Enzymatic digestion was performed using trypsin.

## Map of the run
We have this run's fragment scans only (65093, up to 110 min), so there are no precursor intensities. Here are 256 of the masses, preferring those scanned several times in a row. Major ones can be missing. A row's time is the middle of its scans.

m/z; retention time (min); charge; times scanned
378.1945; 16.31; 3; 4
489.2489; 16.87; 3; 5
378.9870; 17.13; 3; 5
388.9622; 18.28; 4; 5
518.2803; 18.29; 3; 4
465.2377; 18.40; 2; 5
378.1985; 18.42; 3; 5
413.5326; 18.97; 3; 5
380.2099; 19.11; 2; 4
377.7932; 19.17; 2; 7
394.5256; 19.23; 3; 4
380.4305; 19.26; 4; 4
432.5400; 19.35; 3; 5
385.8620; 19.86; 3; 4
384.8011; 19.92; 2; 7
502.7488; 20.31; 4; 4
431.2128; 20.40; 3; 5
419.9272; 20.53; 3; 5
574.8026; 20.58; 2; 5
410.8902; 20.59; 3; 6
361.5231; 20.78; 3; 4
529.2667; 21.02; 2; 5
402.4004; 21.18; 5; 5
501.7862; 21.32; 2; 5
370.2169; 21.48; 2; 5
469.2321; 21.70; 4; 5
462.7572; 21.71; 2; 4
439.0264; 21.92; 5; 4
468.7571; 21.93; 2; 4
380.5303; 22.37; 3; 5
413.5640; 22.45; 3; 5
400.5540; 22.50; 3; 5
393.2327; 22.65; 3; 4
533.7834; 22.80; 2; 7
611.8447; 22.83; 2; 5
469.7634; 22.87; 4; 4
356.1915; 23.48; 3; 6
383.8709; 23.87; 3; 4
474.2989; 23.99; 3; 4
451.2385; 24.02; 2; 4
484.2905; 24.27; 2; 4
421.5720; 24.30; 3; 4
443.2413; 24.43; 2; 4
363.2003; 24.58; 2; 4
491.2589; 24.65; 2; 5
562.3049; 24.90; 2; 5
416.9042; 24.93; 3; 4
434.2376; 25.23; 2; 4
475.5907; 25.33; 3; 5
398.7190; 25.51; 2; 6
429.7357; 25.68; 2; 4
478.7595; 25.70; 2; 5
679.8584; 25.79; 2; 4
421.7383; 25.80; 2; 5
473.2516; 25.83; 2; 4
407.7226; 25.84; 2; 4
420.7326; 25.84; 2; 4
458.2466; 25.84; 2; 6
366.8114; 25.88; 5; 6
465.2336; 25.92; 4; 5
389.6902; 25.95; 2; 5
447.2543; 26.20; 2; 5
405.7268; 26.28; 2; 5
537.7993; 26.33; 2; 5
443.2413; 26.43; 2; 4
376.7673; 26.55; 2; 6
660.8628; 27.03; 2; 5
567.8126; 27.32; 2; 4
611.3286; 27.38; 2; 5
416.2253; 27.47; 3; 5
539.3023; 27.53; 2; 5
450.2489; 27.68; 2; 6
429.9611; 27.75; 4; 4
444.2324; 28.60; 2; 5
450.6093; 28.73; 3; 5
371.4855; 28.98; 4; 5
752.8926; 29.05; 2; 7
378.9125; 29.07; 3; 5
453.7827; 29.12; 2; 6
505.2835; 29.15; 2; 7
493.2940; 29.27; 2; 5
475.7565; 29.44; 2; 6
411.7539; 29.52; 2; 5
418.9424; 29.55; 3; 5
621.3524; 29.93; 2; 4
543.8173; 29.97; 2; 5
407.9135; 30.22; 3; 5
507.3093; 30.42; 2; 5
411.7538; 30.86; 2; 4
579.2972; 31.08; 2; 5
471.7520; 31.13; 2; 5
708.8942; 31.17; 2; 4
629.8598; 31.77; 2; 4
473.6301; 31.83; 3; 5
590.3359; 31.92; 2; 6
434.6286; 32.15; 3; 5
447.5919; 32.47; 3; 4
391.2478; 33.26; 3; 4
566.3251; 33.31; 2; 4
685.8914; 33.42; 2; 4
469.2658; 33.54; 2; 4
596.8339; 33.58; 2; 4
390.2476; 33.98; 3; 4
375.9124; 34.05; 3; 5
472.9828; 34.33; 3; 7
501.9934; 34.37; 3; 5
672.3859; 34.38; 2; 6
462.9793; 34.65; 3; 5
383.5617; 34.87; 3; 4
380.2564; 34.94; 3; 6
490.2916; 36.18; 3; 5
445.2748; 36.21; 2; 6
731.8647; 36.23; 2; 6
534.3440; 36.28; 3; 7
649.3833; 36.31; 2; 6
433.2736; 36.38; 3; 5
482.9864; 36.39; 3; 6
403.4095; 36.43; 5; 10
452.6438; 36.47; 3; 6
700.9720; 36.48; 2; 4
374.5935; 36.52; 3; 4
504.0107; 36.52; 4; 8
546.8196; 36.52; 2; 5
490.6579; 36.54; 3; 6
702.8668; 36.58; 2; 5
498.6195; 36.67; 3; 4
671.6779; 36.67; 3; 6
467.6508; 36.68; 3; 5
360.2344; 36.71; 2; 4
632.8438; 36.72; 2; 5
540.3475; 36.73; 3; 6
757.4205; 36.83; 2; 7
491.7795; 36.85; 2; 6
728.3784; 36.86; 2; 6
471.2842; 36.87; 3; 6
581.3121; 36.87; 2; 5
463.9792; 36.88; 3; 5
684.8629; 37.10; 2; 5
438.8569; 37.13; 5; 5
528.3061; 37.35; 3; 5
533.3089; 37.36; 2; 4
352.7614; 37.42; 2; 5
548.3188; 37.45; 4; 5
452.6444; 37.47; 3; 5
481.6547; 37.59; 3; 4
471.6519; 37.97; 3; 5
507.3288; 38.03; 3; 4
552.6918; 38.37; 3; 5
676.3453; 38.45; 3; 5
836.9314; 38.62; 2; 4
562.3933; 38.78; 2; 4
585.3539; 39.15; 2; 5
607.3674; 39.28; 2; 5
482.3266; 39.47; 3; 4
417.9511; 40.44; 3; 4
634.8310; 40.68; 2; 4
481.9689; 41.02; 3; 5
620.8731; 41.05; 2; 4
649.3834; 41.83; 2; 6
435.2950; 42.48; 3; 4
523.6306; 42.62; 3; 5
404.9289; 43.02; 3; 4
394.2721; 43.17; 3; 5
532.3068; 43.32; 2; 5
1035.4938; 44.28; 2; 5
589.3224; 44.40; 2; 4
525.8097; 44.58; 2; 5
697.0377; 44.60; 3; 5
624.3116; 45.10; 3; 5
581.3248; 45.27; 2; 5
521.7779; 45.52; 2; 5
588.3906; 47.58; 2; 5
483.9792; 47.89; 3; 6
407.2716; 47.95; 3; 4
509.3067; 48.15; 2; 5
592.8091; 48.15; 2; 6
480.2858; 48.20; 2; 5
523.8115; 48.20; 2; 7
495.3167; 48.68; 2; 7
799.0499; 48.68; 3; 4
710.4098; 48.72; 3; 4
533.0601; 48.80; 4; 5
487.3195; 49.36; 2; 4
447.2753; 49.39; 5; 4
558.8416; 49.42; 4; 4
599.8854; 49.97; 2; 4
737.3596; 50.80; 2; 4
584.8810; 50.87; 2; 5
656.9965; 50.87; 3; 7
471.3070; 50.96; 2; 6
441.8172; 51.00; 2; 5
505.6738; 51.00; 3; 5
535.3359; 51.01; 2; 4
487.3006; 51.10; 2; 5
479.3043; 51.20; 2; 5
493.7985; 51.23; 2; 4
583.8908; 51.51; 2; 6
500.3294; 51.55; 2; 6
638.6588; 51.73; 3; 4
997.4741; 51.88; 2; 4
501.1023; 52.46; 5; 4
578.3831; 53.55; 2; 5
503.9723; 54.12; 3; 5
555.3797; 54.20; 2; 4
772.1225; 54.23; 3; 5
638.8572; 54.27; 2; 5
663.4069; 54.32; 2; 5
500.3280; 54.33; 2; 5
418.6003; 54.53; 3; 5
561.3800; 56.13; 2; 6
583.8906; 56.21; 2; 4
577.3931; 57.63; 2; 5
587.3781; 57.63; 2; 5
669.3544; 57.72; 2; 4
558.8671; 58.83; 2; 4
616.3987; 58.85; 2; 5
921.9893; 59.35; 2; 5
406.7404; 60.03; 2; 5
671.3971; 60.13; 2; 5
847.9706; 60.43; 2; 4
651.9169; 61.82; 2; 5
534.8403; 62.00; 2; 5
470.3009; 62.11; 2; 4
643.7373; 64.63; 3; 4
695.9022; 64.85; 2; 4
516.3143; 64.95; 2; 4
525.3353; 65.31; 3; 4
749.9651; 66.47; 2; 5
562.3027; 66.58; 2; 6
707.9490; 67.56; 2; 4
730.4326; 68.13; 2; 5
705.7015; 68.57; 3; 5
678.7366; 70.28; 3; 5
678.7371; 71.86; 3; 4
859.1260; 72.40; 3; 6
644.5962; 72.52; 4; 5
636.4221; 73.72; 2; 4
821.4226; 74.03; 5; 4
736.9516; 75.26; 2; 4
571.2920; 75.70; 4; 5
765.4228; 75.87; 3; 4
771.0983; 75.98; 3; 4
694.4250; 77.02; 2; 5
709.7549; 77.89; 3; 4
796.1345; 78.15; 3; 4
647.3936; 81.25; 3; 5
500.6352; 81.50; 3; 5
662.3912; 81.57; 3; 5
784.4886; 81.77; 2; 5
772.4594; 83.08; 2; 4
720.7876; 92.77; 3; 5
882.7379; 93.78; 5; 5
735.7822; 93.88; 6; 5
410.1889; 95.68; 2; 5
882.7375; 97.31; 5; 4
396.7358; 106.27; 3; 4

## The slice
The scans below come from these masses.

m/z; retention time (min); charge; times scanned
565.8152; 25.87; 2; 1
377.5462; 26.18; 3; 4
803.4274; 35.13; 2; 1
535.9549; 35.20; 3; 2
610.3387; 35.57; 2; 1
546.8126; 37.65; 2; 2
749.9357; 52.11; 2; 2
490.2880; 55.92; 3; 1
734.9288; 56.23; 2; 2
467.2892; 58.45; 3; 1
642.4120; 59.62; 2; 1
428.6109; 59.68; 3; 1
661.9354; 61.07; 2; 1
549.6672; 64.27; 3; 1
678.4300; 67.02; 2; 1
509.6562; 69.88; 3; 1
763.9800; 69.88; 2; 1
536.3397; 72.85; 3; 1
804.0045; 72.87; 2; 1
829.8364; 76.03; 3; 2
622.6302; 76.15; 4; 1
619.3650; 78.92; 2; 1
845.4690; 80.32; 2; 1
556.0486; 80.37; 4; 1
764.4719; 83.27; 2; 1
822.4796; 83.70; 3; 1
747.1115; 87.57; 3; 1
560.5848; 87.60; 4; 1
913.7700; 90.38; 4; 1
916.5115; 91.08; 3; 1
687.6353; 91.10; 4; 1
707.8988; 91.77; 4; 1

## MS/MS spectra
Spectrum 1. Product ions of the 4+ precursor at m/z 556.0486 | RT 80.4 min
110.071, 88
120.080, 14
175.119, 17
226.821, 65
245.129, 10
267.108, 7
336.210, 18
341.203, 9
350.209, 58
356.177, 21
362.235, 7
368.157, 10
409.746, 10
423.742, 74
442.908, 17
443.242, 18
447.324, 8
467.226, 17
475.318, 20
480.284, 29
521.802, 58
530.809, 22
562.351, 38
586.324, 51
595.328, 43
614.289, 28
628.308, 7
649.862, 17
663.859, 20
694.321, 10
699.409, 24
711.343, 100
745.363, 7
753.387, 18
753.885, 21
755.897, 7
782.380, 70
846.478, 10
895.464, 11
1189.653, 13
Ion assignments:
175.119: y(1) +R
467.226: y(3) +YE
614.289: y(4) +F
711.343: y(5) +P
356.177: y(5)++
782.380: y(6) +A
895.464: y(7) +I
362.235: b(1) +[TMTpro]-G
475.318: b(2) +I
562.351: b(3) +S
699.409: b(4) +H
350.209: b(4)++
846.478: b(5) +F
423.742: b(5)++
480.284: b(6)++ +I
530.809: b(7)++ +T
1189.653: b(8) +E
595.328: b(8)++
663.859: b(9)++ +H
442.908: b(9)+++
694.321: y(5)-NH3
341.203: b(4)-H2O++
521.802: b(7)-H2O++
586.324: b(8)-H2O++
447.324: a(2)
245.129: int PF
267.108: int EH
368.157: int TEH
110.071: imm(H)
120.080: imm(F)
443.242: b(9)+++ M+1
Possible peptides:
  [TMTpro]-GISHFITEHIAPFYER (prob. 0.99)

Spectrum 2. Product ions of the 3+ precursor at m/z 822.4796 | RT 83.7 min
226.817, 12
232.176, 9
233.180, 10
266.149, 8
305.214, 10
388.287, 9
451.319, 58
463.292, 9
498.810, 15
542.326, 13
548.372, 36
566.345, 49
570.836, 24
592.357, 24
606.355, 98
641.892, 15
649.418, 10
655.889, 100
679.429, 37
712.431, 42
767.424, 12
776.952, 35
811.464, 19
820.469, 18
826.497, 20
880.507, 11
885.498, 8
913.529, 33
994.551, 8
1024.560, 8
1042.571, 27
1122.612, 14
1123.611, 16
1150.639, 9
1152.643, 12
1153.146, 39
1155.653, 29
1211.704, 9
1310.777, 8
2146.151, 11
Ion assignments:
451.319: y(1) +K[TMTpro]
566.345: y(2) +D
679.429: y(3) +L
826.497: y(4) +F
913.529: y(5) +S
1042.571: y(6) +E
1155.653: y(7) +I
463.292: b(3)++ +[TMTpro]-K[TMTpro]GM
498.810: b(4)++ +A
542.326: b(5)++ +S
570.836: b(6)++ +G
1211.704: b(7) +A
606.355: b(7)++
1310.777: b(8) +V
655.889: b(8)++
712.431: b(9)++ +I
776.952: b(10)++ +E
820.469: b(11)++ +S
1024.560: y(6)-H2O
811.464: b(11)-H2O++
305.214: tag ion
Possible peptides:
  [TMTpro]-K[TMTpro]GMASGAVIESFLDK[TMTpro] (prob. 0.99)

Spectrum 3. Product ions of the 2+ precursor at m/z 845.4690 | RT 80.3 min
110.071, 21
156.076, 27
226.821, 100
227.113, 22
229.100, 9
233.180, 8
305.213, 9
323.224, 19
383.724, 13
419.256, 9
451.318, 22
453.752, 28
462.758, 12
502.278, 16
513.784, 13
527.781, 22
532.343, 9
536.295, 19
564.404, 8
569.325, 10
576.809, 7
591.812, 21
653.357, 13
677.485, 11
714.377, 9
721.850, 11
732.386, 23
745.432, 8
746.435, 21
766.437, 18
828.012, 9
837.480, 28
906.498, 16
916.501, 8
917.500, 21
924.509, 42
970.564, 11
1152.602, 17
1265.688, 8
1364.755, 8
Ion assignments:
156.076: y(1) +H
227.113: y(2) +A
383.724: y(7)++
462.758: y(9)++ +AS
653.357: b(3) +[TMTpro]-ANY
766.437: b(4) +L
837.480: b(5) +A
924.509: b(6) +S
1152.602: b(8) +PM
1265.688: b(9) +L
1364.755: b(10) +V
453.752: y(9)-H2O++
591.812: y(11)-H2O++
906.498: b(6)-H2O
229.100: int PM
110.071: imm(H)
305.213: tag ion
Possible peptides:
  [TMTpro]-ANYLASPMLVVAH (prob. 0.98)

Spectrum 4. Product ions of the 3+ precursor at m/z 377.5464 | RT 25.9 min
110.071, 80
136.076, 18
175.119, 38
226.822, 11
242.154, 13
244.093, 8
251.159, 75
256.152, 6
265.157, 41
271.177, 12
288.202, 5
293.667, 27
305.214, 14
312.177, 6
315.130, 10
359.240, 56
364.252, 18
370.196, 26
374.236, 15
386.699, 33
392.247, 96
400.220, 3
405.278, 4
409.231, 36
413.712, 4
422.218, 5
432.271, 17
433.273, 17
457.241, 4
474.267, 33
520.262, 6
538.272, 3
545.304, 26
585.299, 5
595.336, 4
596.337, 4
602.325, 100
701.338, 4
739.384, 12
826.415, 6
Ion assignments:
175.119: y(1) +R
288.202: y(2) +L
359.240: y(3) +A
474.267: y(4) +D
545.304: y(5) +A
602.325: y(6) +G
739.384: y(7) +H
370.196: y(7)++
392.247: b(1) +[TMTpro]-S
265.157: b(2)++ +H
293.667: b(3)++ +G
386.699: b(5)++ +AD
422.218: b(6)++ +A
271.177: y(2)-NH3
457.241: y(4)-NH3
585.299: y(6)-NH3
256.152: b(2)-H2O++
364.252: a(1)
244.093: int GAD
315.130: int GADA
110.071: imm(H)
305.214: tag ion
Possible peptides:
  [TMTpro]-SHGADALR (prob. 0.99)

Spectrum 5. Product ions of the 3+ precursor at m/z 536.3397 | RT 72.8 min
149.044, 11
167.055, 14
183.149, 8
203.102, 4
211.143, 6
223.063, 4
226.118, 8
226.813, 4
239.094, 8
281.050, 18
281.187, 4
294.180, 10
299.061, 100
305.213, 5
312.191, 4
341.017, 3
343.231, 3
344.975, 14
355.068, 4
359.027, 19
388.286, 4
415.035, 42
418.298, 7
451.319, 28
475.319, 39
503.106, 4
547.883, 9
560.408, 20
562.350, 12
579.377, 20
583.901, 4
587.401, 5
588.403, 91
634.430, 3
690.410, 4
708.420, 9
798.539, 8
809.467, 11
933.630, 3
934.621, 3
Ion assignments:
451.319: y(1) +K[TMTpro]
579.377: y(2) +Q
708.420: y(3) +E
809.467: y(4) +T
418.298: b(1) +[TMTpro]-L
475.319: b(2) +G
588.403: b(3) +I
798.539: b(5) +PL
562.350: y(2)-NH3
690.410: y(3)-H2O
560.408: a(3)
183.149: int IP-CO
211.143: int IP
294.180: int PLT-H2O
312.191: int PLT
305.213: tag ion
Possible peptides:
  [TMTpro]-LGIPLTEQK[TMTpro] (prob. 0.99)

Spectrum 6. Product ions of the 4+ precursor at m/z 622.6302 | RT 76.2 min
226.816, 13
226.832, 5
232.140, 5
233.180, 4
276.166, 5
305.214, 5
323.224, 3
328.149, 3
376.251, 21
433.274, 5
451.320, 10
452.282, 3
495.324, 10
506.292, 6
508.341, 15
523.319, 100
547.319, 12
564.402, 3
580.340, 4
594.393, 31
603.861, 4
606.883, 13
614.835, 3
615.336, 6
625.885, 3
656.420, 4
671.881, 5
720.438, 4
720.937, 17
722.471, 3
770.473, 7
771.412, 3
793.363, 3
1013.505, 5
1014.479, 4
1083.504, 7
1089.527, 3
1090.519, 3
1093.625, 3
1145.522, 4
Ion assignments:
451.320: y(1) +K[TMTpro]
508.341: y(2) +G
722.471: y(4) +TL
606.883: b(5)++
656.420: b(6)++ +V
720.937: b(7)++ +E
770.473: b(8)++ +V
328.149: int PET
305.214: tag ion
Possible peptides:
  [TMTpro]-IK[TMTpro]FSQVEVPETLGK[TMTpro] (prob. 0.99)

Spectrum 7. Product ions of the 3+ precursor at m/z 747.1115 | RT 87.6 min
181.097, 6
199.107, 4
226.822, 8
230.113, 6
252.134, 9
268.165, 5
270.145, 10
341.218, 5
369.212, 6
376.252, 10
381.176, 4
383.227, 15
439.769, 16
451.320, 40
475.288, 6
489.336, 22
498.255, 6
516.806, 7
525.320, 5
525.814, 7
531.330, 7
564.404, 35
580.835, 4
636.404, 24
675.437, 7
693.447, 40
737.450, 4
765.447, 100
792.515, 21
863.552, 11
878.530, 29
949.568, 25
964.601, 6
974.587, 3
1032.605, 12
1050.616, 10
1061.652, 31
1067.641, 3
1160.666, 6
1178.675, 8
Ion assignments:
451.320: y(1) +K[TMTpro]
564.404: y(2) +L
693.447: y(3) +E
792.515: y(4) +V
863.552: y(5) +A
964.601: y(6) +T
1061.652: y(7) +P
531.330: y(7)++
376.252: b(1) +[TMTpro]-A
489.336: b(2) +L
636.404: b(3) +F
765.447: b(4) +E
878.530: b(5) +L
949.568: b(6) +A
1050.616: b(7) +T
1178.675: b(8) +Q
675.437: y(3)-H2O
1032.605: b(7)-H2O
1160.666: b(8)-H2O
737.450: a(4)
181.097: int PT-H2O
199.107: int PT
230.113: int TQ
252.134: int PTA-H2O
270.145: int PTA
369.212: int PTAV
498.255: int PTAVE
Possible peptides:
  [TMTpro]-ALFELATQPTAVELK[TMTpro] (prob. 0.99)

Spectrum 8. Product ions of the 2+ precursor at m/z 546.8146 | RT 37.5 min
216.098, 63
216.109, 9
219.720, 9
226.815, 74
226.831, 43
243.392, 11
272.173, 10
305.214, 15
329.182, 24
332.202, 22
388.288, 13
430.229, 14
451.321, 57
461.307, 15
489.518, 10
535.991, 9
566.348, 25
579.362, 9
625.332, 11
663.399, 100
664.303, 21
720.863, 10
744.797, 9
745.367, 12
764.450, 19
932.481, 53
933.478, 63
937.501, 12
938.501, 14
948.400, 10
Ion assignments:
451.321: y(1) +K[TMTpro]
566.348: y(2) +D
663.399: y(3) +P
764.450: y(4) +T
216.098: b(2) +TN
329.182: b(3) +L
430.229: b(4) +T
305.214: tag ion
Possible peptides:
  TNLTPDK[TMTpro] (prob. 0.99)

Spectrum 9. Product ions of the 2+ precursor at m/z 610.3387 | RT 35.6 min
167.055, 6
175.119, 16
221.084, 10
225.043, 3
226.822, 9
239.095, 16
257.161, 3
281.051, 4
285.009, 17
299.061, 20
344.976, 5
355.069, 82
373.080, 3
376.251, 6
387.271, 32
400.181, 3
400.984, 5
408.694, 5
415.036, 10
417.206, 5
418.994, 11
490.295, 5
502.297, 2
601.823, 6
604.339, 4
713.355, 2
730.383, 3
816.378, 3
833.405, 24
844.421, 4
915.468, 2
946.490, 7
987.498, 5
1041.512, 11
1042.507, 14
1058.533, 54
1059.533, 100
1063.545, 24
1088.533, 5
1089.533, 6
Ion assignments:
175.119: y(1) +R
387.271: y(3) +LV
502.297: y(4) +D
730.383: y(6) +NN
844.421: y(7) +N
376.251: b(1) +[TMTpro]-A
490.295: b(2) +N
604.339: b(3) +N
833.405: b(5) +ND
946.490: b(6) +L
257.161: y(2)-NH3
713.355: y(6)-NH3
816.378: b(5)-NH3
601.823: precursor-NH3++
Possible peptides:
  [TMTpro]-ANNNDLVR (prob. 0.99)

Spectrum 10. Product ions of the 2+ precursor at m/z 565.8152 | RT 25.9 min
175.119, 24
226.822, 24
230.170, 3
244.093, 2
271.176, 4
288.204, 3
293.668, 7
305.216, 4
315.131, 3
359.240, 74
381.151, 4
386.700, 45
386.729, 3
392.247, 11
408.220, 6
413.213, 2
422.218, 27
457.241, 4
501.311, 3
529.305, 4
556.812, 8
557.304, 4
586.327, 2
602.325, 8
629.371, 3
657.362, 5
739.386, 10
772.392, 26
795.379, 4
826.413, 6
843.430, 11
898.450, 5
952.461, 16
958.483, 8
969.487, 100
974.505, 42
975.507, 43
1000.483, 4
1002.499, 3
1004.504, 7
The same neutral mass as scan 4, in a different charge state and at about the same time. Shared peaks include scan 4's b(1), b(5)++, b(6)++, y(1), y(2), y(3), y(6) and y(7).
Ion assignments:
175.119: y(1) +R
288.204: y(2) +L
359.240: y(3) +A
602.325: y(6) +GAD
739.386: y(7) +H
392.247: b(1) +[TMTpro]-S
529.305: b(2) +H
586.327: b(3) +G
657.362: b(4) +A
772.392: b(5) +D
386.700: b(5)++
843.430: b(6) +A
422.218: b(6)++
271.176: y(2)-NH3
457.241: y(4)-NH3
413.213: b(6)-H2O++
501.311: a(2)
629.371: a(4)
556.812: precursor-H2O++
557.304: precursor-NH3++
244.093: int GAD
315.131: int GADA
381.151: int HGAD
305.216: tag ion
Possible peptides:
  [TMTpro]-SHGADALR (prob. 0.99)

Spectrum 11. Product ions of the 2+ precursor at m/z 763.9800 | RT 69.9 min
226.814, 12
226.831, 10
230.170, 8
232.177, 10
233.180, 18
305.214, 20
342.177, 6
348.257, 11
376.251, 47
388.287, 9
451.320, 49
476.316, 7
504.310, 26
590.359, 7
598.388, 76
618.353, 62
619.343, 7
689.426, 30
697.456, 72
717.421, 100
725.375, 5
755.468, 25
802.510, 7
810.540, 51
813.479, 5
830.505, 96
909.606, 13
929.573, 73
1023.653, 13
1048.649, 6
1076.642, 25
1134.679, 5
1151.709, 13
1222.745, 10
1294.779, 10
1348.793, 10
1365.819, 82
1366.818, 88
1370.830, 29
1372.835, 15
Ion assignments:
451.320: y(1) +K[TMTpro]
598.388: y(2) +F
697.456: y(3) +V
810.540: y(4) +I
909.606: y(5) +V
1023.653: y(6) +N
1151.709: y(7) +Q
376.251: b(1) +[TMTpro]-A
504.310: b(2) +Q
618.353: b(3) +N
717.421: b(4) +V
830.505: b(5) +I
929.573: b(6) +V
1076.642: b(7) +F
1134.679: y(7)-NH3
813.479: b(5)-NH3
348.257: a(1)
476.316: a(2)
590.359: a(3)
689.426: a(4)
802.510: a(5)
1048.649: a(7)
755.468: precursor-NH3++
342.177: int QNV
305.214: tag ion
Possible peptides:
  [TMTpro]-AQNVIVFK[TMTpro] (prob. 0.99)

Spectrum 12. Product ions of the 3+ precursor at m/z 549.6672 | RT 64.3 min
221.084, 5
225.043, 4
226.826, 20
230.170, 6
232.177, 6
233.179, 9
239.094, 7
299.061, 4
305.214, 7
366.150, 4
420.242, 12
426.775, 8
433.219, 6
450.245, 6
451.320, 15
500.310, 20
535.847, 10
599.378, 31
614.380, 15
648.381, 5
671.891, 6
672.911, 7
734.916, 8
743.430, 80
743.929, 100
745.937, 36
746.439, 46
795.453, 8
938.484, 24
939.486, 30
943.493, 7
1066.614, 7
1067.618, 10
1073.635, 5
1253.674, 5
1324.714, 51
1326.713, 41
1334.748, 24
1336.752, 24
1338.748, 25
Ion assignments:
450.245: y(3) +FQR
648.381: y(5) +VV
795.453: y(6) +F
614.380: y(7)++ +K[TMTpro]
420.242: b(1) +[TMTpro]-D
426.775: b(2)++ +K[TMTpro]
500.310: b(3)++ +F
599.378: b(5)++ +VV
672.911: b(6)++ +F
433.219: y(3)-NH3
305.214: tag ion
Possible peptides:
  [TMTpro]-DK[TMTpro]FVVFQR (prob. 0.99)

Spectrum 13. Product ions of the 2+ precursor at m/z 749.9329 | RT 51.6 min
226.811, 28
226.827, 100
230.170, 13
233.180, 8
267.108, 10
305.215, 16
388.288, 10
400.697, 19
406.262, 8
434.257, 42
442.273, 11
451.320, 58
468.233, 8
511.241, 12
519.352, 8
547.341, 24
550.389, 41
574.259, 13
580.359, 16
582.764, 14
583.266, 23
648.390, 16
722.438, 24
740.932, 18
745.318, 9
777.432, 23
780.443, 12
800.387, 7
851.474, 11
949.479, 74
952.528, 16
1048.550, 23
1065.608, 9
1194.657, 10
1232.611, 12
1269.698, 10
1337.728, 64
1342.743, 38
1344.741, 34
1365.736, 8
Ion assignments:
451.320: y(1) +K[TMTpro]
550.389: y(2) +V
722.438: y(4) +GD
851.474: y(5) +E
952.528: y(6) +T
1065.608: y(7) +L
434.257: b(1) +[TMTpro]-E
547.341: b(2) +L
648.390: b(3) +T
777.432: b(4) +E
949.479: b(6) +GD
1048.550: b(7) +V
406.262: a(1)
519.352: a(2)
740.932: precursor-H2O++
305.215: tag ion
Possible peptides:
  [TMTpro]-ELTEGDVK[TMTpro] (prob. 0.99)

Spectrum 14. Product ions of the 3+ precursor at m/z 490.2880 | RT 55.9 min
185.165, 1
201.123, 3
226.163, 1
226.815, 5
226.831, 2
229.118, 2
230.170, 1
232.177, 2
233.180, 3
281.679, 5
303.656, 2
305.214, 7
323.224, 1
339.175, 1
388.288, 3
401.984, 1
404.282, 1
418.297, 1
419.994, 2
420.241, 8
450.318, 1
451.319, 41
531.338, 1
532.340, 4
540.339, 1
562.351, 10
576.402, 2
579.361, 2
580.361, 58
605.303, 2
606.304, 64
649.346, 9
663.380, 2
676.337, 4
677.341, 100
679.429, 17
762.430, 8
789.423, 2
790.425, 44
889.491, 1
Ion assignments:
451.319: y(1) +K[TMTpro]
226.163: y(1)++
580.361: y(2) +E
679.429: y(3) +V
420.241: b(1) +[TMTpro]-D
606.304: b(3) +AD
677.341: b(4) +A
790.425: b(5) +L
889.491: b(6) +V
562.351: y(2)-H2O
281.679: y(2)-H2O++
649.346: a(4)
762.430: a(5)
201.123: int VE-CO
229.118: int VE
305.214: tag ion
Possible peptides:
  [TMTpro]-DADALVEK[TMTpro] (prob. 0.99)

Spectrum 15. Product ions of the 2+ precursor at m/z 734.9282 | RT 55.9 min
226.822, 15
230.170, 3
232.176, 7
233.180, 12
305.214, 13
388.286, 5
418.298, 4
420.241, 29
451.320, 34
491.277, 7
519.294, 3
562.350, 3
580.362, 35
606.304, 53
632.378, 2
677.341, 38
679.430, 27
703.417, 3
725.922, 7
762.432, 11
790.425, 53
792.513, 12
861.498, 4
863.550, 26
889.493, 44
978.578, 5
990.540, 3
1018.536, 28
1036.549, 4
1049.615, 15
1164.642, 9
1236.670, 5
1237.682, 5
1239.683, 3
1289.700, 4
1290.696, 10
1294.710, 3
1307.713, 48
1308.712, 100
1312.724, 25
The same neutral mass as scan 14, at another charge and at about the same time. Recurring here: scan 14's b(1), b(3), b(4), b(5), b(6), y(1), y(2) and y(3).
Ion assignments:
451.320: y(1) +K[TMTpro]
580.362: y(2) +E
679.430: y(3) +V
792.513: y(4) +L
863.550: y(5) +A
978.578: y(6) +D
1049.615: y(7) +A
420.241: b(1) +[TMTpro]-D
491.277: b(2) +A
606.304: b(3) +D
677.341: b(4) +A
790.425: b(5) +L
889.493: b(6) +V
1018.536: b(7) +E
562.350: y(2)-H2O
762.432: a(5)
861.498: a(6)
990.540: a(7)
725.922: precursor-H2O++
305.214: tag ion
Possible peptides:
  [TMTpro]-DADALVEK[TMTpro] (prob. 0.99)

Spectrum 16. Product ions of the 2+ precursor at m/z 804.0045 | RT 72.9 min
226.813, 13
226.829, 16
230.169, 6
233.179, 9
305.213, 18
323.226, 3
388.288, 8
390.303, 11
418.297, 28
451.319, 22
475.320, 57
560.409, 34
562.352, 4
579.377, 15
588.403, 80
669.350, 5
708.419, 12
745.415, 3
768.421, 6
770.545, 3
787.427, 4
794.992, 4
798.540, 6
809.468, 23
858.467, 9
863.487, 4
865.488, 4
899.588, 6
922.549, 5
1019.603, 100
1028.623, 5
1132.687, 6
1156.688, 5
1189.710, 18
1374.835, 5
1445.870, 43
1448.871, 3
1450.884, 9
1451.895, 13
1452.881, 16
The same neutral mass as scan 5, at another charge and at about the same time. Recurring here: that scan's b(1), b(2), b(3), b(5), y(1), y(2), y(3) and y(4).
Ion assignments:
451.319: y(1) +K[TMTpro]
579.377: y(2) +Q
708.419: y(3) +E
809.468: y(4) +T
922.549: y(5) +L
1019.603: y(6) +P
1132.687: y(7) +I
1189.710: y(8) +G
418.297: b(1) +[TMTpro]-L
475.320: b(2) +G
588.403: b(3) +I
798.540: b(5) +PL
899.588: b(6) +T
1028.623: b(7) +E
1156.688: b(8) +Q
562.352: y(2)-NH3
390.303: a(1)
560.409: a(3)
770.545: a(5)
794.992: precursor-H2O++
305.213: tag ion
Possible peptides:
  [TMTpro]-LGIPLTEQK[TMTpro] (prob. 0.99)

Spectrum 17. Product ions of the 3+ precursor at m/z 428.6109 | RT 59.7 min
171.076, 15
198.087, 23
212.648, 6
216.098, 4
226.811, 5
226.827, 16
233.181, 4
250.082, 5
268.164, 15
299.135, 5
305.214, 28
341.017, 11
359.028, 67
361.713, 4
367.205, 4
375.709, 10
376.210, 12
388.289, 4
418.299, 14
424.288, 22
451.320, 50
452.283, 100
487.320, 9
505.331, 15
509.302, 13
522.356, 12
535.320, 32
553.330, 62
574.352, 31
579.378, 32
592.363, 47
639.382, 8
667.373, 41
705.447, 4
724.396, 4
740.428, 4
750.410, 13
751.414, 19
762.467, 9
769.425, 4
Ion assignments:
451.320: y(1) +K[TMTpro]
522.356: y(2) +A
579.378: y(3) +G
418.299: b(1) +[TMTpro]-L
505.331: b(2) +S
592.363: b(3) +S
705.447: b(4) +L
762.467: b(5) +G
487.320: b(2)-H2O
574.352: b(3)-H2O
305.214: tag ion
Possible peptides:
  [TMTpro]-LSSLGAK[TMTpro] (prob. 0.99)

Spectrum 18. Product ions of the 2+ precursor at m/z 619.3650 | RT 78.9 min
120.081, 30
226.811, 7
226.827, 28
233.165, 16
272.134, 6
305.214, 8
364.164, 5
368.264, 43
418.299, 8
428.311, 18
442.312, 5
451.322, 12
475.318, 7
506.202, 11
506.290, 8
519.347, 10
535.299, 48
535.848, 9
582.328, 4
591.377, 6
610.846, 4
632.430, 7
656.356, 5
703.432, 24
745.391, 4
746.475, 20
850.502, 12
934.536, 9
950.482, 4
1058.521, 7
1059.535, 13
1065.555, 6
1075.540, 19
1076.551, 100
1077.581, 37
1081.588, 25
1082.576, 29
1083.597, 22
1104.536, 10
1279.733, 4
Ion assignments:
535.299: y(4)
475.318: b(2) +[TMTpro]-GL
703.432: b(4) +LD
850.502: b(5) +F
272.134: y(2)-NH3
745.391: y(6)-H2O
610.846: precursor-NH3++
120.081: imm(F)
305.214: tag ion
Possible peptides:
  [TMTpro]-GLLDFVNR (prob. 0.90)

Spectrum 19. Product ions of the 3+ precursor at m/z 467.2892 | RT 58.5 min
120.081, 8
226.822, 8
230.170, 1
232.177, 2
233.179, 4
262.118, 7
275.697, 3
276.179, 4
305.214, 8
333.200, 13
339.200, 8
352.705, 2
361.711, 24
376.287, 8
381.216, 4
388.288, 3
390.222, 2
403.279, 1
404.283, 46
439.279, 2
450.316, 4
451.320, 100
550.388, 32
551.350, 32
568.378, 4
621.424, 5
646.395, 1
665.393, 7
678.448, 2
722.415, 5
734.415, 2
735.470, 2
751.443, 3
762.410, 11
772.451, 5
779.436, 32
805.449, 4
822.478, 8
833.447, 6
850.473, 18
Ion assignments:
451.320: y(1) +K[TMTpro]
550.388: y(2) +V
275.697: y(2)++
621.424: y(3) +A
678.448: y(4) +G
735.470: y(5) +G
404.283: b(1) +[TMTpro]-V
551.350: b(2) +F
665.393: b(3) +N
722.415: b(4) +G
779.436: b(5) +G
850.473: b(6) +A
762.410: b(5)-NH3
833.447: b(6)-NH3
376.287: a(1)
751.443: a(5)
822.478: a(6)
262.118: int FN
120.081: imm(F)
305.214: tag ion
Possible peptides:
  [TMTpro]-VFNGGAVK[TMTpro] (prob. 0.99)

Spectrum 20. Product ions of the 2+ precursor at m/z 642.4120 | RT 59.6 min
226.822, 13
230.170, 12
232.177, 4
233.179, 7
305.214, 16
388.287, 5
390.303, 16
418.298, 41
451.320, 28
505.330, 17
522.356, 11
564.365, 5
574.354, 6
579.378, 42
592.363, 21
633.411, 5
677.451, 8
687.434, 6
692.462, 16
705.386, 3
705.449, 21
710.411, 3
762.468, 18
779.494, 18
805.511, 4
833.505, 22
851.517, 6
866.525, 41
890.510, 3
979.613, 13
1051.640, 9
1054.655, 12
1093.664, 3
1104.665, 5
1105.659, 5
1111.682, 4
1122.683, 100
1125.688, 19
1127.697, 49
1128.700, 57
Same neutral mass as scan 17, in a different charge state and at about the same time. Shared peaks include that scan's b(1), b(2), b(3), b(4), b(5), y(1), y(2) and y(3).
Ion assignments:
451.320: y(1) +K[TMTpro]
522.356: y(2) +A
579.378: y(3) +G
692.462: y(4) +L
779.494: y(5) +S
866.525: y(6) +S
418.298: b(1) +[TMTpro]-L
505.330: b(2) +S
592.363: b(3) +S
705.449: b(4) +L
762.468: b(5) +G
833.505: b(6) +A
574.354: b(3)-H2O
687.434: b(4)-H2O
390.303: a(1)
564.365: a(3)
677.451: a(4)
805.511: a(6)
633.411: precursor-H2O++
305.214: tag ion
Possible peptides:
  [TMTpro]-LSSLGAK[TMTpro] (prob. 0.99)

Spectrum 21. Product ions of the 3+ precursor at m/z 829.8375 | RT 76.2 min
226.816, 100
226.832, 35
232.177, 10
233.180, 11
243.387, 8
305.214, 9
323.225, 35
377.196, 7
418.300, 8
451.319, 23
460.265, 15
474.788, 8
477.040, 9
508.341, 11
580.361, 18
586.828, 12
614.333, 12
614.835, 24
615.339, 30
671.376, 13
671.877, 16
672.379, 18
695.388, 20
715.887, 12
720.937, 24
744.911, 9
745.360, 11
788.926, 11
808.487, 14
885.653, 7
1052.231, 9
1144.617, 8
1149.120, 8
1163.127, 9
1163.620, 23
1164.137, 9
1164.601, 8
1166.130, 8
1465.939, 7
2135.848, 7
The same neutral mass as scan 6, in a different charge state and at about the same time. The peaks in common include that scan's b(7)++, y(1) and y(2).
Ion assignments:
451.319: y(1) +K[TMTpro]
508.341: y(2) +G
474.788: y(6)++
418.300: b(1) +[TMTpro]-I
720.937: b(7)++
305.214: tag ion
Possible peptides:
  [TMTpro]-IK[TMTpro]FSQVEVPETLGK[TMTpro] (prob. 0.90)

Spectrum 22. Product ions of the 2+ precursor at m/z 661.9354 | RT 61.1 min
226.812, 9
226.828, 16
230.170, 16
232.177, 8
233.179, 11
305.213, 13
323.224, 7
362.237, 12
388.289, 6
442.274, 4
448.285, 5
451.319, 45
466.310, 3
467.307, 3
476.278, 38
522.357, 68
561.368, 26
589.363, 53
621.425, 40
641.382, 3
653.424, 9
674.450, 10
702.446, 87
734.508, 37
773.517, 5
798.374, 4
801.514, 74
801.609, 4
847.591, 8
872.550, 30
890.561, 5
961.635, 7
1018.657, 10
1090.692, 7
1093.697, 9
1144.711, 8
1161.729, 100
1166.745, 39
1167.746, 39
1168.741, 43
Ion assignments:
451.319: y(1) +K[TMTpro]
522.357: y(2) +A
621.425: y(3) +V
734.508: y(4) +L
847.591: y(5) +I
961.635: y(6) +N
362.237: b(1) +[TMTpro]-G
476.278: b(2) +N
589.363: b(3) +I
702.446: b(4) +L
801.514: b(5) +V
872.550: b(6) +A
448.285: a(2)
561.368: a(3)
674.450: a(4)
773.517: a(5)
653.424: precursor-NH3++
305.213: tag ion
Possible peptides:
  [TMTpro]-GNILVAK[TMTpro] (prob. 0.99)

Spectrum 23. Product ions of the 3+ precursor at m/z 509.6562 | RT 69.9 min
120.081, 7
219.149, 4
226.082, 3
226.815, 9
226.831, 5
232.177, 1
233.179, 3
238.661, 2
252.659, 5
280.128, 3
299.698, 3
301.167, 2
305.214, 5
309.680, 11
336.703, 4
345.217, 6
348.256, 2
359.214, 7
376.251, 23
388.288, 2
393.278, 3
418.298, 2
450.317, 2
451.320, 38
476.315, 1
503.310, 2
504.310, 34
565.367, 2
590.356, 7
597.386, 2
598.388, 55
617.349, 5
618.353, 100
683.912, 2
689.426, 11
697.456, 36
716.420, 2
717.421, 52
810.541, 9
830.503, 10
Same neutral mass as scan 11, at another charge and at about the same time. Shared peaks include scan 11's b(2), b(3), b(4), b(5), y(1), y(2), y(3) and y(4).
Ion assignments:
451.320: y(1) +K[TMTpro]
598.388: y(2) +F
299.698: y(2)++
697.456: y(3) +V
810.541: y(4) +I
376.251: b(1) +[TMTpro]-A
504.310: b(2) +Q
618.353: b(3) +N
717.421: b(4) +V
830.503: b(5) +I
348.256: a(1)
476.315: a(2)
590.356: a(3)
689.426: a(4)
120.081: imm(F)
305.214: tag ion
Possible peptides:
  [TMTpro]-AQNVIVFK[TMTpro] (prob. 0.99)

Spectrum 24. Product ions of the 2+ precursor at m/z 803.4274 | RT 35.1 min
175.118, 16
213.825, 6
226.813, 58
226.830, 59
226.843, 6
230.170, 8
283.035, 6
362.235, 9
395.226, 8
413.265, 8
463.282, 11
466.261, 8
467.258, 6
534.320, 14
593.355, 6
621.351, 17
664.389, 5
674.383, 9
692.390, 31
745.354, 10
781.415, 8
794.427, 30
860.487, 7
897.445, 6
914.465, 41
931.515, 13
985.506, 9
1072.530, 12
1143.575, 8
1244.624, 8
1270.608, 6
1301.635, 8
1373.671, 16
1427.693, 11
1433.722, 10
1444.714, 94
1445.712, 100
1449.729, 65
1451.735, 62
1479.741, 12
Ion assignments:
175.118: y(1) +R
914.465: y(9)
985.506: y(10) +A
1072.530: y(11) +S
1143.575: y(12) +A
1244.624: y(13) +T
362.235: b(1) +[TMTpro]-G
463.282: b(2) +T
534.320: b(3) +A
621.351: b(4) +S
692.390: b(5) +A
860.487: b(7) +PA
931.515: b(8) +A
897.445: y(9)-NH3
674.383: b(5)-H2O
593.355: a(4)
664.389: a(5)
794.427: precursor-H2O++
467.258: int PAAVQ
Possible peptides:
  [TMTpro]-GTASAPAAVQTGDR (prob. 0.99)

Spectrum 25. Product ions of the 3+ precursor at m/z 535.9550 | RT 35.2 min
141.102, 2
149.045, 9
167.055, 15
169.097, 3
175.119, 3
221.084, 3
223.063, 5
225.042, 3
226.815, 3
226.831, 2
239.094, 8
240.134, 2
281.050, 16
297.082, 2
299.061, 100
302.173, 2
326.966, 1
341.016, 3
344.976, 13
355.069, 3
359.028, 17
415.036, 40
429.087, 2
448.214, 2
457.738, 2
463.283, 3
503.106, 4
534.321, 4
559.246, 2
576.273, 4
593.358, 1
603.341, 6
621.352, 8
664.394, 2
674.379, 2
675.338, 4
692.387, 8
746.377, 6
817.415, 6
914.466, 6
Same neutral mass as scan 24, in a different charge state and at about the same time. The peaks in common include that scan's b(2), b(3), b(4), b(5), y(1) and y(9).
Ion assignments:
175.119: y(1) +R
448.214: y(4) +TGD
576.273: y(5) +Q
675.338: y(6) +V
746.377: y(7) +A
817.415: y(8) +A
914.466: y(9) +P
457.738: y(9)++
463.283: b(2) +[TMTpro]-GT
534.321: b(3) +A
621.352: b(4) +S
692.387: b(5) +A
559.246: y(5)-NH3
603.341: b(4)-H2O
674.379: b(5)-H2O
593.358: a(4)
664.394: a(5)
Possible peptides:
  [TMTpro]-GTASAPAAVQTGDR (prob. 0.99)

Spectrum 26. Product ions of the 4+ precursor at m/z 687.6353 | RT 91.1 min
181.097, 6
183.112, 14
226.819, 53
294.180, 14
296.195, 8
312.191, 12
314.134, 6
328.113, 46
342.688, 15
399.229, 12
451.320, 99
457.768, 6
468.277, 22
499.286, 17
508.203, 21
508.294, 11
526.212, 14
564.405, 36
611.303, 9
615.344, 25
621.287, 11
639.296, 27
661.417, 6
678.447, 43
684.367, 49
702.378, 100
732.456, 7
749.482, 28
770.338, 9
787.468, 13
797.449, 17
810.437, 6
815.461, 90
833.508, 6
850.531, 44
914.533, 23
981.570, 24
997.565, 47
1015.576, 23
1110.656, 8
Ion assignments:
451.320: y(1) +K[TMTpro]
564.405: y(2) +L
678.447: y(3) +N
749.482: y(4) +A
850.531: y(5) +T
981.570: y(6) +M
810.437: y(12)++
468.277: b(1) +[TMTpro]-Y
615.344: b(2) +F
702.378: b(3) +S
815.461: b(4) +I
914.533: b(5) +V
1015.576: b(6) +T
661.417: y(3)-NH3
732.456: y(4)-NH3
833.508: y(5)-NH3
684.367: b(3)-H2O
797.449: b(4)-H2O
997.565: b(6)-H2O
1110.656: b(7)-H2O
787.468: a(4)
294.180: int TIP-H2O
312.191: int TIP
314.134: int DPT
328.113: int PDD
526.212: int PDDPT
639.296: int PDDPTL
Possible peptides:
  [TMTpro]-YFSIVTIPDDPTLMTANLK[TMTpro] (prob. 0.99)

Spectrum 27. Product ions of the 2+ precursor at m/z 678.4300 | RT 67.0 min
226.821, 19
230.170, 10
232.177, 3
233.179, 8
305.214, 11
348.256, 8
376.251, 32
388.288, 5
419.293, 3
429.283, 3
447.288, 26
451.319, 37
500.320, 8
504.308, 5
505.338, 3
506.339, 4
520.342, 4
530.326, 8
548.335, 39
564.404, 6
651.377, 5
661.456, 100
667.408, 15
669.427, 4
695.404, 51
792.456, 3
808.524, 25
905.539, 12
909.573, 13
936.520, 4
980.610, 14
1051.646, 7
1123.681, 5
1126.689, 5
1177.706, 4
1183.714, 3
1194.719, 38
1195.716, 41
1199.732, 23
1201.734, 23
Ion assignments:
451.319: y(1) +K[TMTpro]
564.404: y(2) +L
661.456: y(3) +P
808.524: y(4) +F
909.573: y(5) +T
980.610: y(6) +A
376.251: b(1) +[TMTpro]-A
447.288: b(2) +A
548.335: b(3) +T
695.404: b(4) +F
792.456: b(5) +P
905.539: b(6) +L
530.326: b(3)-H2O
348.256: a(1)
419.293: a(2)
520.342: a(3)
667.408: a(4)
669.427: precursor-H2O++
305.214: tag ion
Possible peptides:
  [TMTpro]-AATFPLK[TMTpro] (prob. 0.99)

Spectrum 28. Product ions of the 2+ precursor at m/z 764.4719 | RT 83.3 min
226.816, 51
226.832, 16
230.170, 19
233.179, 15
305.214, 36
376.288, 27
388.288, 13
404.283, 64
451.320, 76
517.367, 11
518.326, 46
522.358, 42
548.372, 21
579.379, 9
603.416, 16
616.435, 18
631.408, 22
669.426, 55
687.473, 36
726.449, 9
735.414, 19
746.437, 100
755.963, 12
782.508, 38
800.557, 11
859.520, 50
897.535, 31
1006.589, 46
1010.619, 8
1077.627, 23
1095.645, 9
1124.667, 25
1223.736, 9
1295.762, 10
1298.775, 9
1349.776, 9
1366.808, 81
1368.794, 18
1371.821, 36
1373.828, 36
Ion assignments:
451.320: y(1) +K[TMTpro]
522.358: y(2) +A
669.426: y(3) +F
782.508: y(4) +I
897.535: y(5) +D
1010.619: y(6) +I
1124.667: y(7) +N
404.283: b(1) +[TMTpro]-V
518.326: b(2) +N
631.408: b(3) +I
746.437: b(4) +D
859.520: b(5) +I
1006.589: b(6) +F
1077.627: b(7) +A
376.288: a(1)
603.416: a(3)
755.963: precursor-NH3++
305.214: tag ion
Possible peptides:
  [TMTpro]-VNIDIFAK[TMTpro] (prob. 0.95)

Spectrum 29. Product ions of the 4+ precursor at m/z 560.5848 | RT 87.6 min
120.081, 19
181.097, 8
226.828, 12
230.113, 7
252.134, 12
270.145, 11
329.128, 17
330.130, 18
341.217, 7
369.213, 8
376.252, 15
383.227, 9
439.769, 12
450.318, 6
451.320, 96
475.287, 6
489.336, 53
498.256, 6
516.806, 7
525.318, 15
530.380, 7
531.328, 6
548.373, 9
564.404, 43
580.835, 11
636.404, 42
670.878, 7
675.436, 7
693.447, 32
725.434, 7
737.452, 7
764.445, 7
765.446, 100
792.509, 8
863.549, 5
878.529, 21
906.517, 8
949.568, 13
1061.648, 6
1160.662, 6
Same neutral mass as scan 7, at another charge and at about the same time. Recurring here: scan 7's b(6), y(1), y(2), y(3), y(4), y(5), y(7) and y(7)++.
Ion assignments:
451.320: y(1) +K[TMTpro]
564.404: y(2) +L
693.447: y(3) +E
792.509: y(4) +V
863.549: y(5) +A
1061.648: y(7) +PT
531.328: y(7)++
376.252: b(1) +[TMTpro]-A
489.336: b(2) +L
636.404: b(3) +F
765.446: b(4) +E
878.529: b(5) +L
949.568: b(6) +A
675.436: y(3)-H2O
1160.662: b(8)-H2O
737.452: a(4)
230.113: int TQ
252.134: int PTA-H2O
270.145: int PTA
369.213: int PTAV
498.256: int PTAVE
120.081: imm(F)
Possible peptides:
  [TMTpro]-ALFELATQPTAVELK[TMTpro] (prob. 0.99)

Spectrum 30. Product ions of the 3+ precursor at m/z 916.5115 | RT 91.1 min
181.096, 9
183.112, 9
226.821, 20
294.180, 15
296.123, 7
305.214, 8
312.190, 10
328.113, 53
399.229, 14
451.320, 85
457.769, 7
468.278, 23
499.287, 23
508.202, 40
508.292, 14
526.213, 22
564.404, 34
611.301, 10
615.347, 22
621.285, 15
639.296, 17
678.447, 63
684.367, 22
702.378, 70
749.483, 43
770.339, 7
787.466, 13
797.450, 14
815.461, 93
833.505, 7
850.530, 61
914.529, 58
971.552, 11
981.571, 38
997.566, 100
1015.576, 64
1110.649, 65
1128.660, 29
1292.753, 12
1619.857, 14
The same neutral mass as scan 26, in a different charge state and at about the same time. Shared peaks include scan 26's b(5), b(6), y(1), y(2), y(3), y(4), y(5) and y(6).
Ion assignments:
451.320: y(1) +K[TMTpro]
564.404: y(2) +L
678.447: y(3) +N
749.483: y(4) +A
850.530: y(5) +T
981.571: y(6) +M
1292.753: y(9) +PTL
1619.857: y(12) +PDD
468.278: b(1) +[TMTpro]-Y
615.347: b(2) +F
702.378: b(3) +S
815.461: b(4) +I
914.529: b(5) +V
1015.576: b(6) +T
1128.660: b(7) +I
833.505: y(5)-NH3
684.367: b(3)-H2O
797.450: b(4)-H2O
997.566: b(6)-H2O
1110.649: b(7)-H2O
787.466: a(4)
294.180: int TIP-H2O
312.190: int TIP
328.113: int PDD
526.213: int PDDPT
639.296: int PDDPTL
305.214: tag ion
Possible peptides:
  [TMTpro]-YFSIVTIPDDPTLMTANLK[TMTpro] (prob. 0.99)

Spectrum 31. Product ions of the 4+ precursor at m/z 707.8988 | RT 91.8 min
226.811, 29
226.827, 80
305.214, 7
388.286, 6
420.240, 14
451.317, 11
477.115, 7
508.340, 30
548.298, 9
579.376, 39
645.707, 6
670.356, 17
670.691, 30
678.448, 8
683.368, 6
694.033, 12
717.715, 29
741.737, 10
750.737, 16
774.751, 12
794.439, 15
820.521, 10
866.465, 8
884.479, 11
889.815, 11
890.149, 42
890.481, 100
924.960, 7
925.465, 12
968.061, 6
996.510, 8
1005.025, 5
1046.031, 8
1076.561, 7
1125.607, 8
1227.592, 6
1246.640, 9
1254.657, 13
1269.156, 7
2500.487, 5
Ion assignments:
451.317: y(1) +K[TMTpro]
508.340: y(2) +G
579.376: y(3) +A
678.448: y(4) +V
820.521: y(6) +AA
968.061: y(13)++
645.707: y(13)+++
420.240: b(1) +[TMTpro]-D
548.298: b(3) +AG
1227.592: b(9)
1005.025: b(13)++
1125.607: b(16)++ +AAV
996.510: b(13)-NH3++
305.214: tag ion
Possible peptides:
  [TMTpro]-DAGFQAFADK[TMTpro]VLDAAVAGK[TMTpro] + a sodium ion in place of a proton (+21.982 Da) (site open) (prob. 0.90)

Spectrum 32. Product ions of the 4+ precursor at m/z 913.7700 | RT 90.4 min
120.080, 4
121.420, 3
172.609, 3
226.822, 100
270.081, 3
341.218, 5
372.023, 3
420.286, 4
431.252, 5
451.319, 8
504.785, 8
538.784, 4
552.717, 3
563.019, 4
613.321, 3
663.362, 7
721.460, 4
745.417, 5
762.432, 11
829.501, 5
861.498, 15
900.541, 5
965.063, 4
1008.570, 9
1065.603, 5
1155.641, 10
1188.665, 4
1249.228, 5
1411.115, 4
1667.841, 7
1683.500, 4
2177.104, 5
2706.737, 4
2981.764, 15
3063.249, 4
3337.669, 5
Ion assignments:
451.319: y(1) +K[TMTpro]
721.460: y(8)++
829.501: y(10)++ +SE
900.541: y(12)++ +AA
965.063: y(13)++ +E
1249.228: y(19)++
663.362: b(4)
762.432: b(5) +V
861.498: b(6) +V
1008.570: b(7) +F
1155.641: b(8) +F
120.080: imm(F)
Possible peptides:
  [TMTpro]-ATGEVVFFPSAISLEAASESLK[TMTpro]GTSIK[TMTpro] (prob. 0.90)

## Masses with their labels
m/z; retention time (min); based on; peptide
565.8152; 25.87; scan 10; [TMTpro]-SHGADALR
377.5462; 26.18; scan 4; [TMTpro]-SHGADALR
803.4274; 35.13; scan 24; [TMTpro]-GTASAPAAVQTGDR
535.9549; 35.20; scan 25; [TMTpro]-GTASAPAAVQTGDR
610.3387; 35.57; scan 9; [TMTpro]-ANNNDLVR
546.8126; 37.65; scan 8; TNLTPDK[TMTpro]
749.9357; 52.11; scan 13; [TMTpro]-ELTEGDVK[TMTpro]
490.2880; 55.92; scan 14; [TMTpro]-DADALVEK[TMTpro]
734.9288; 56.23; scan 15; [TMTpro]-DADALVEK[TMTpro]
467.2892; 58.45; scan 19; [TMTpro]-VFNGGAVK[TMTpro]
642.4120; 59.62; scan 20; [TMTpro]-LSSLGAK[TMTpro]
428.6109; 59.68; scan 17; [TMTpro]-LSSLGAK[TMTpro]
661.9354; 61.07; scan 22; [TMTpro]-GNILVAK[TMTpro]
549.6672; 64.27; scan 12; [TMTpro]-DK[TMTpro]FVVFQR
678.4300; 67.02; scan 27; [TMTpro]-AATFPLK[TMTpro]
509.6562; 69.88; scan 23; [TMTpro]-AQNVIVFK[TMTpro]
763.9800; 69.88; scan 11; [TMTpro]-AQNVIVFK[TMTpro]
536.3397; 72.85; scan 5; [TMTpro]-LGIPLTEQK[TMTpro]
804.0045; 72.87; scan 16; [TMTpro]-LGIPLTEQK[TMTpro]
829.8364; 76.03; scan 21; [TMTpro]-IK[TMTpro]FSQVEVPETLGK[TMTpro]
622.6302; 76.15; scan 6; [TMTpro]-IK[TMTpro]FSQVEVPETLGK[TMTpro]
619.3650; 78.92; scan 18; [TMTpro]-GLLDFVNR
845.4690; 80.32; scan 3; [TMTpro]-ANYLASPMLVVAH
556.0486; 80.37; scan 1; [TMTpro]-GISHFITEHIAPFYER
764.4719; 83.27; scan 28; [TMTpro]-VNIDIFAK[TMTpro]
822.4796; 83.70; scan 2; [TMTpro]-K[TMTpro]GMASGAVIESFLDK[TMTpro]
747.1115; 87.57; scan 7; [TMTpro]-ALFELATQPTAVELK[TMTpro]
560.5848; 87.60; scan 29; [TMTpro]-ALFELATQPTAVELK[TMTpro]
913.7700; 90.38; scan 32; [TMTpro]-ATGEVVFFPSAISLEAASESLK[TMTpro]GTSIK[TMTpro]
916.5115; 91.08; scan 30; [TMTpro]-YFSIVTIPDDPTLMTANLK[TMTpro]
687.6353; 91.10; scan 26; [TMTpro]-YFSIVTIPDDPTLMTANLK[TMTpro]
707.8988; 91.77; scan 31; [TMTpro]-DAGFQAFADK[TMTpro]VLDAAVAGK[TMTpro] and a sodium ion in place of a proton (+21.982 Da), position not fixed by the fragments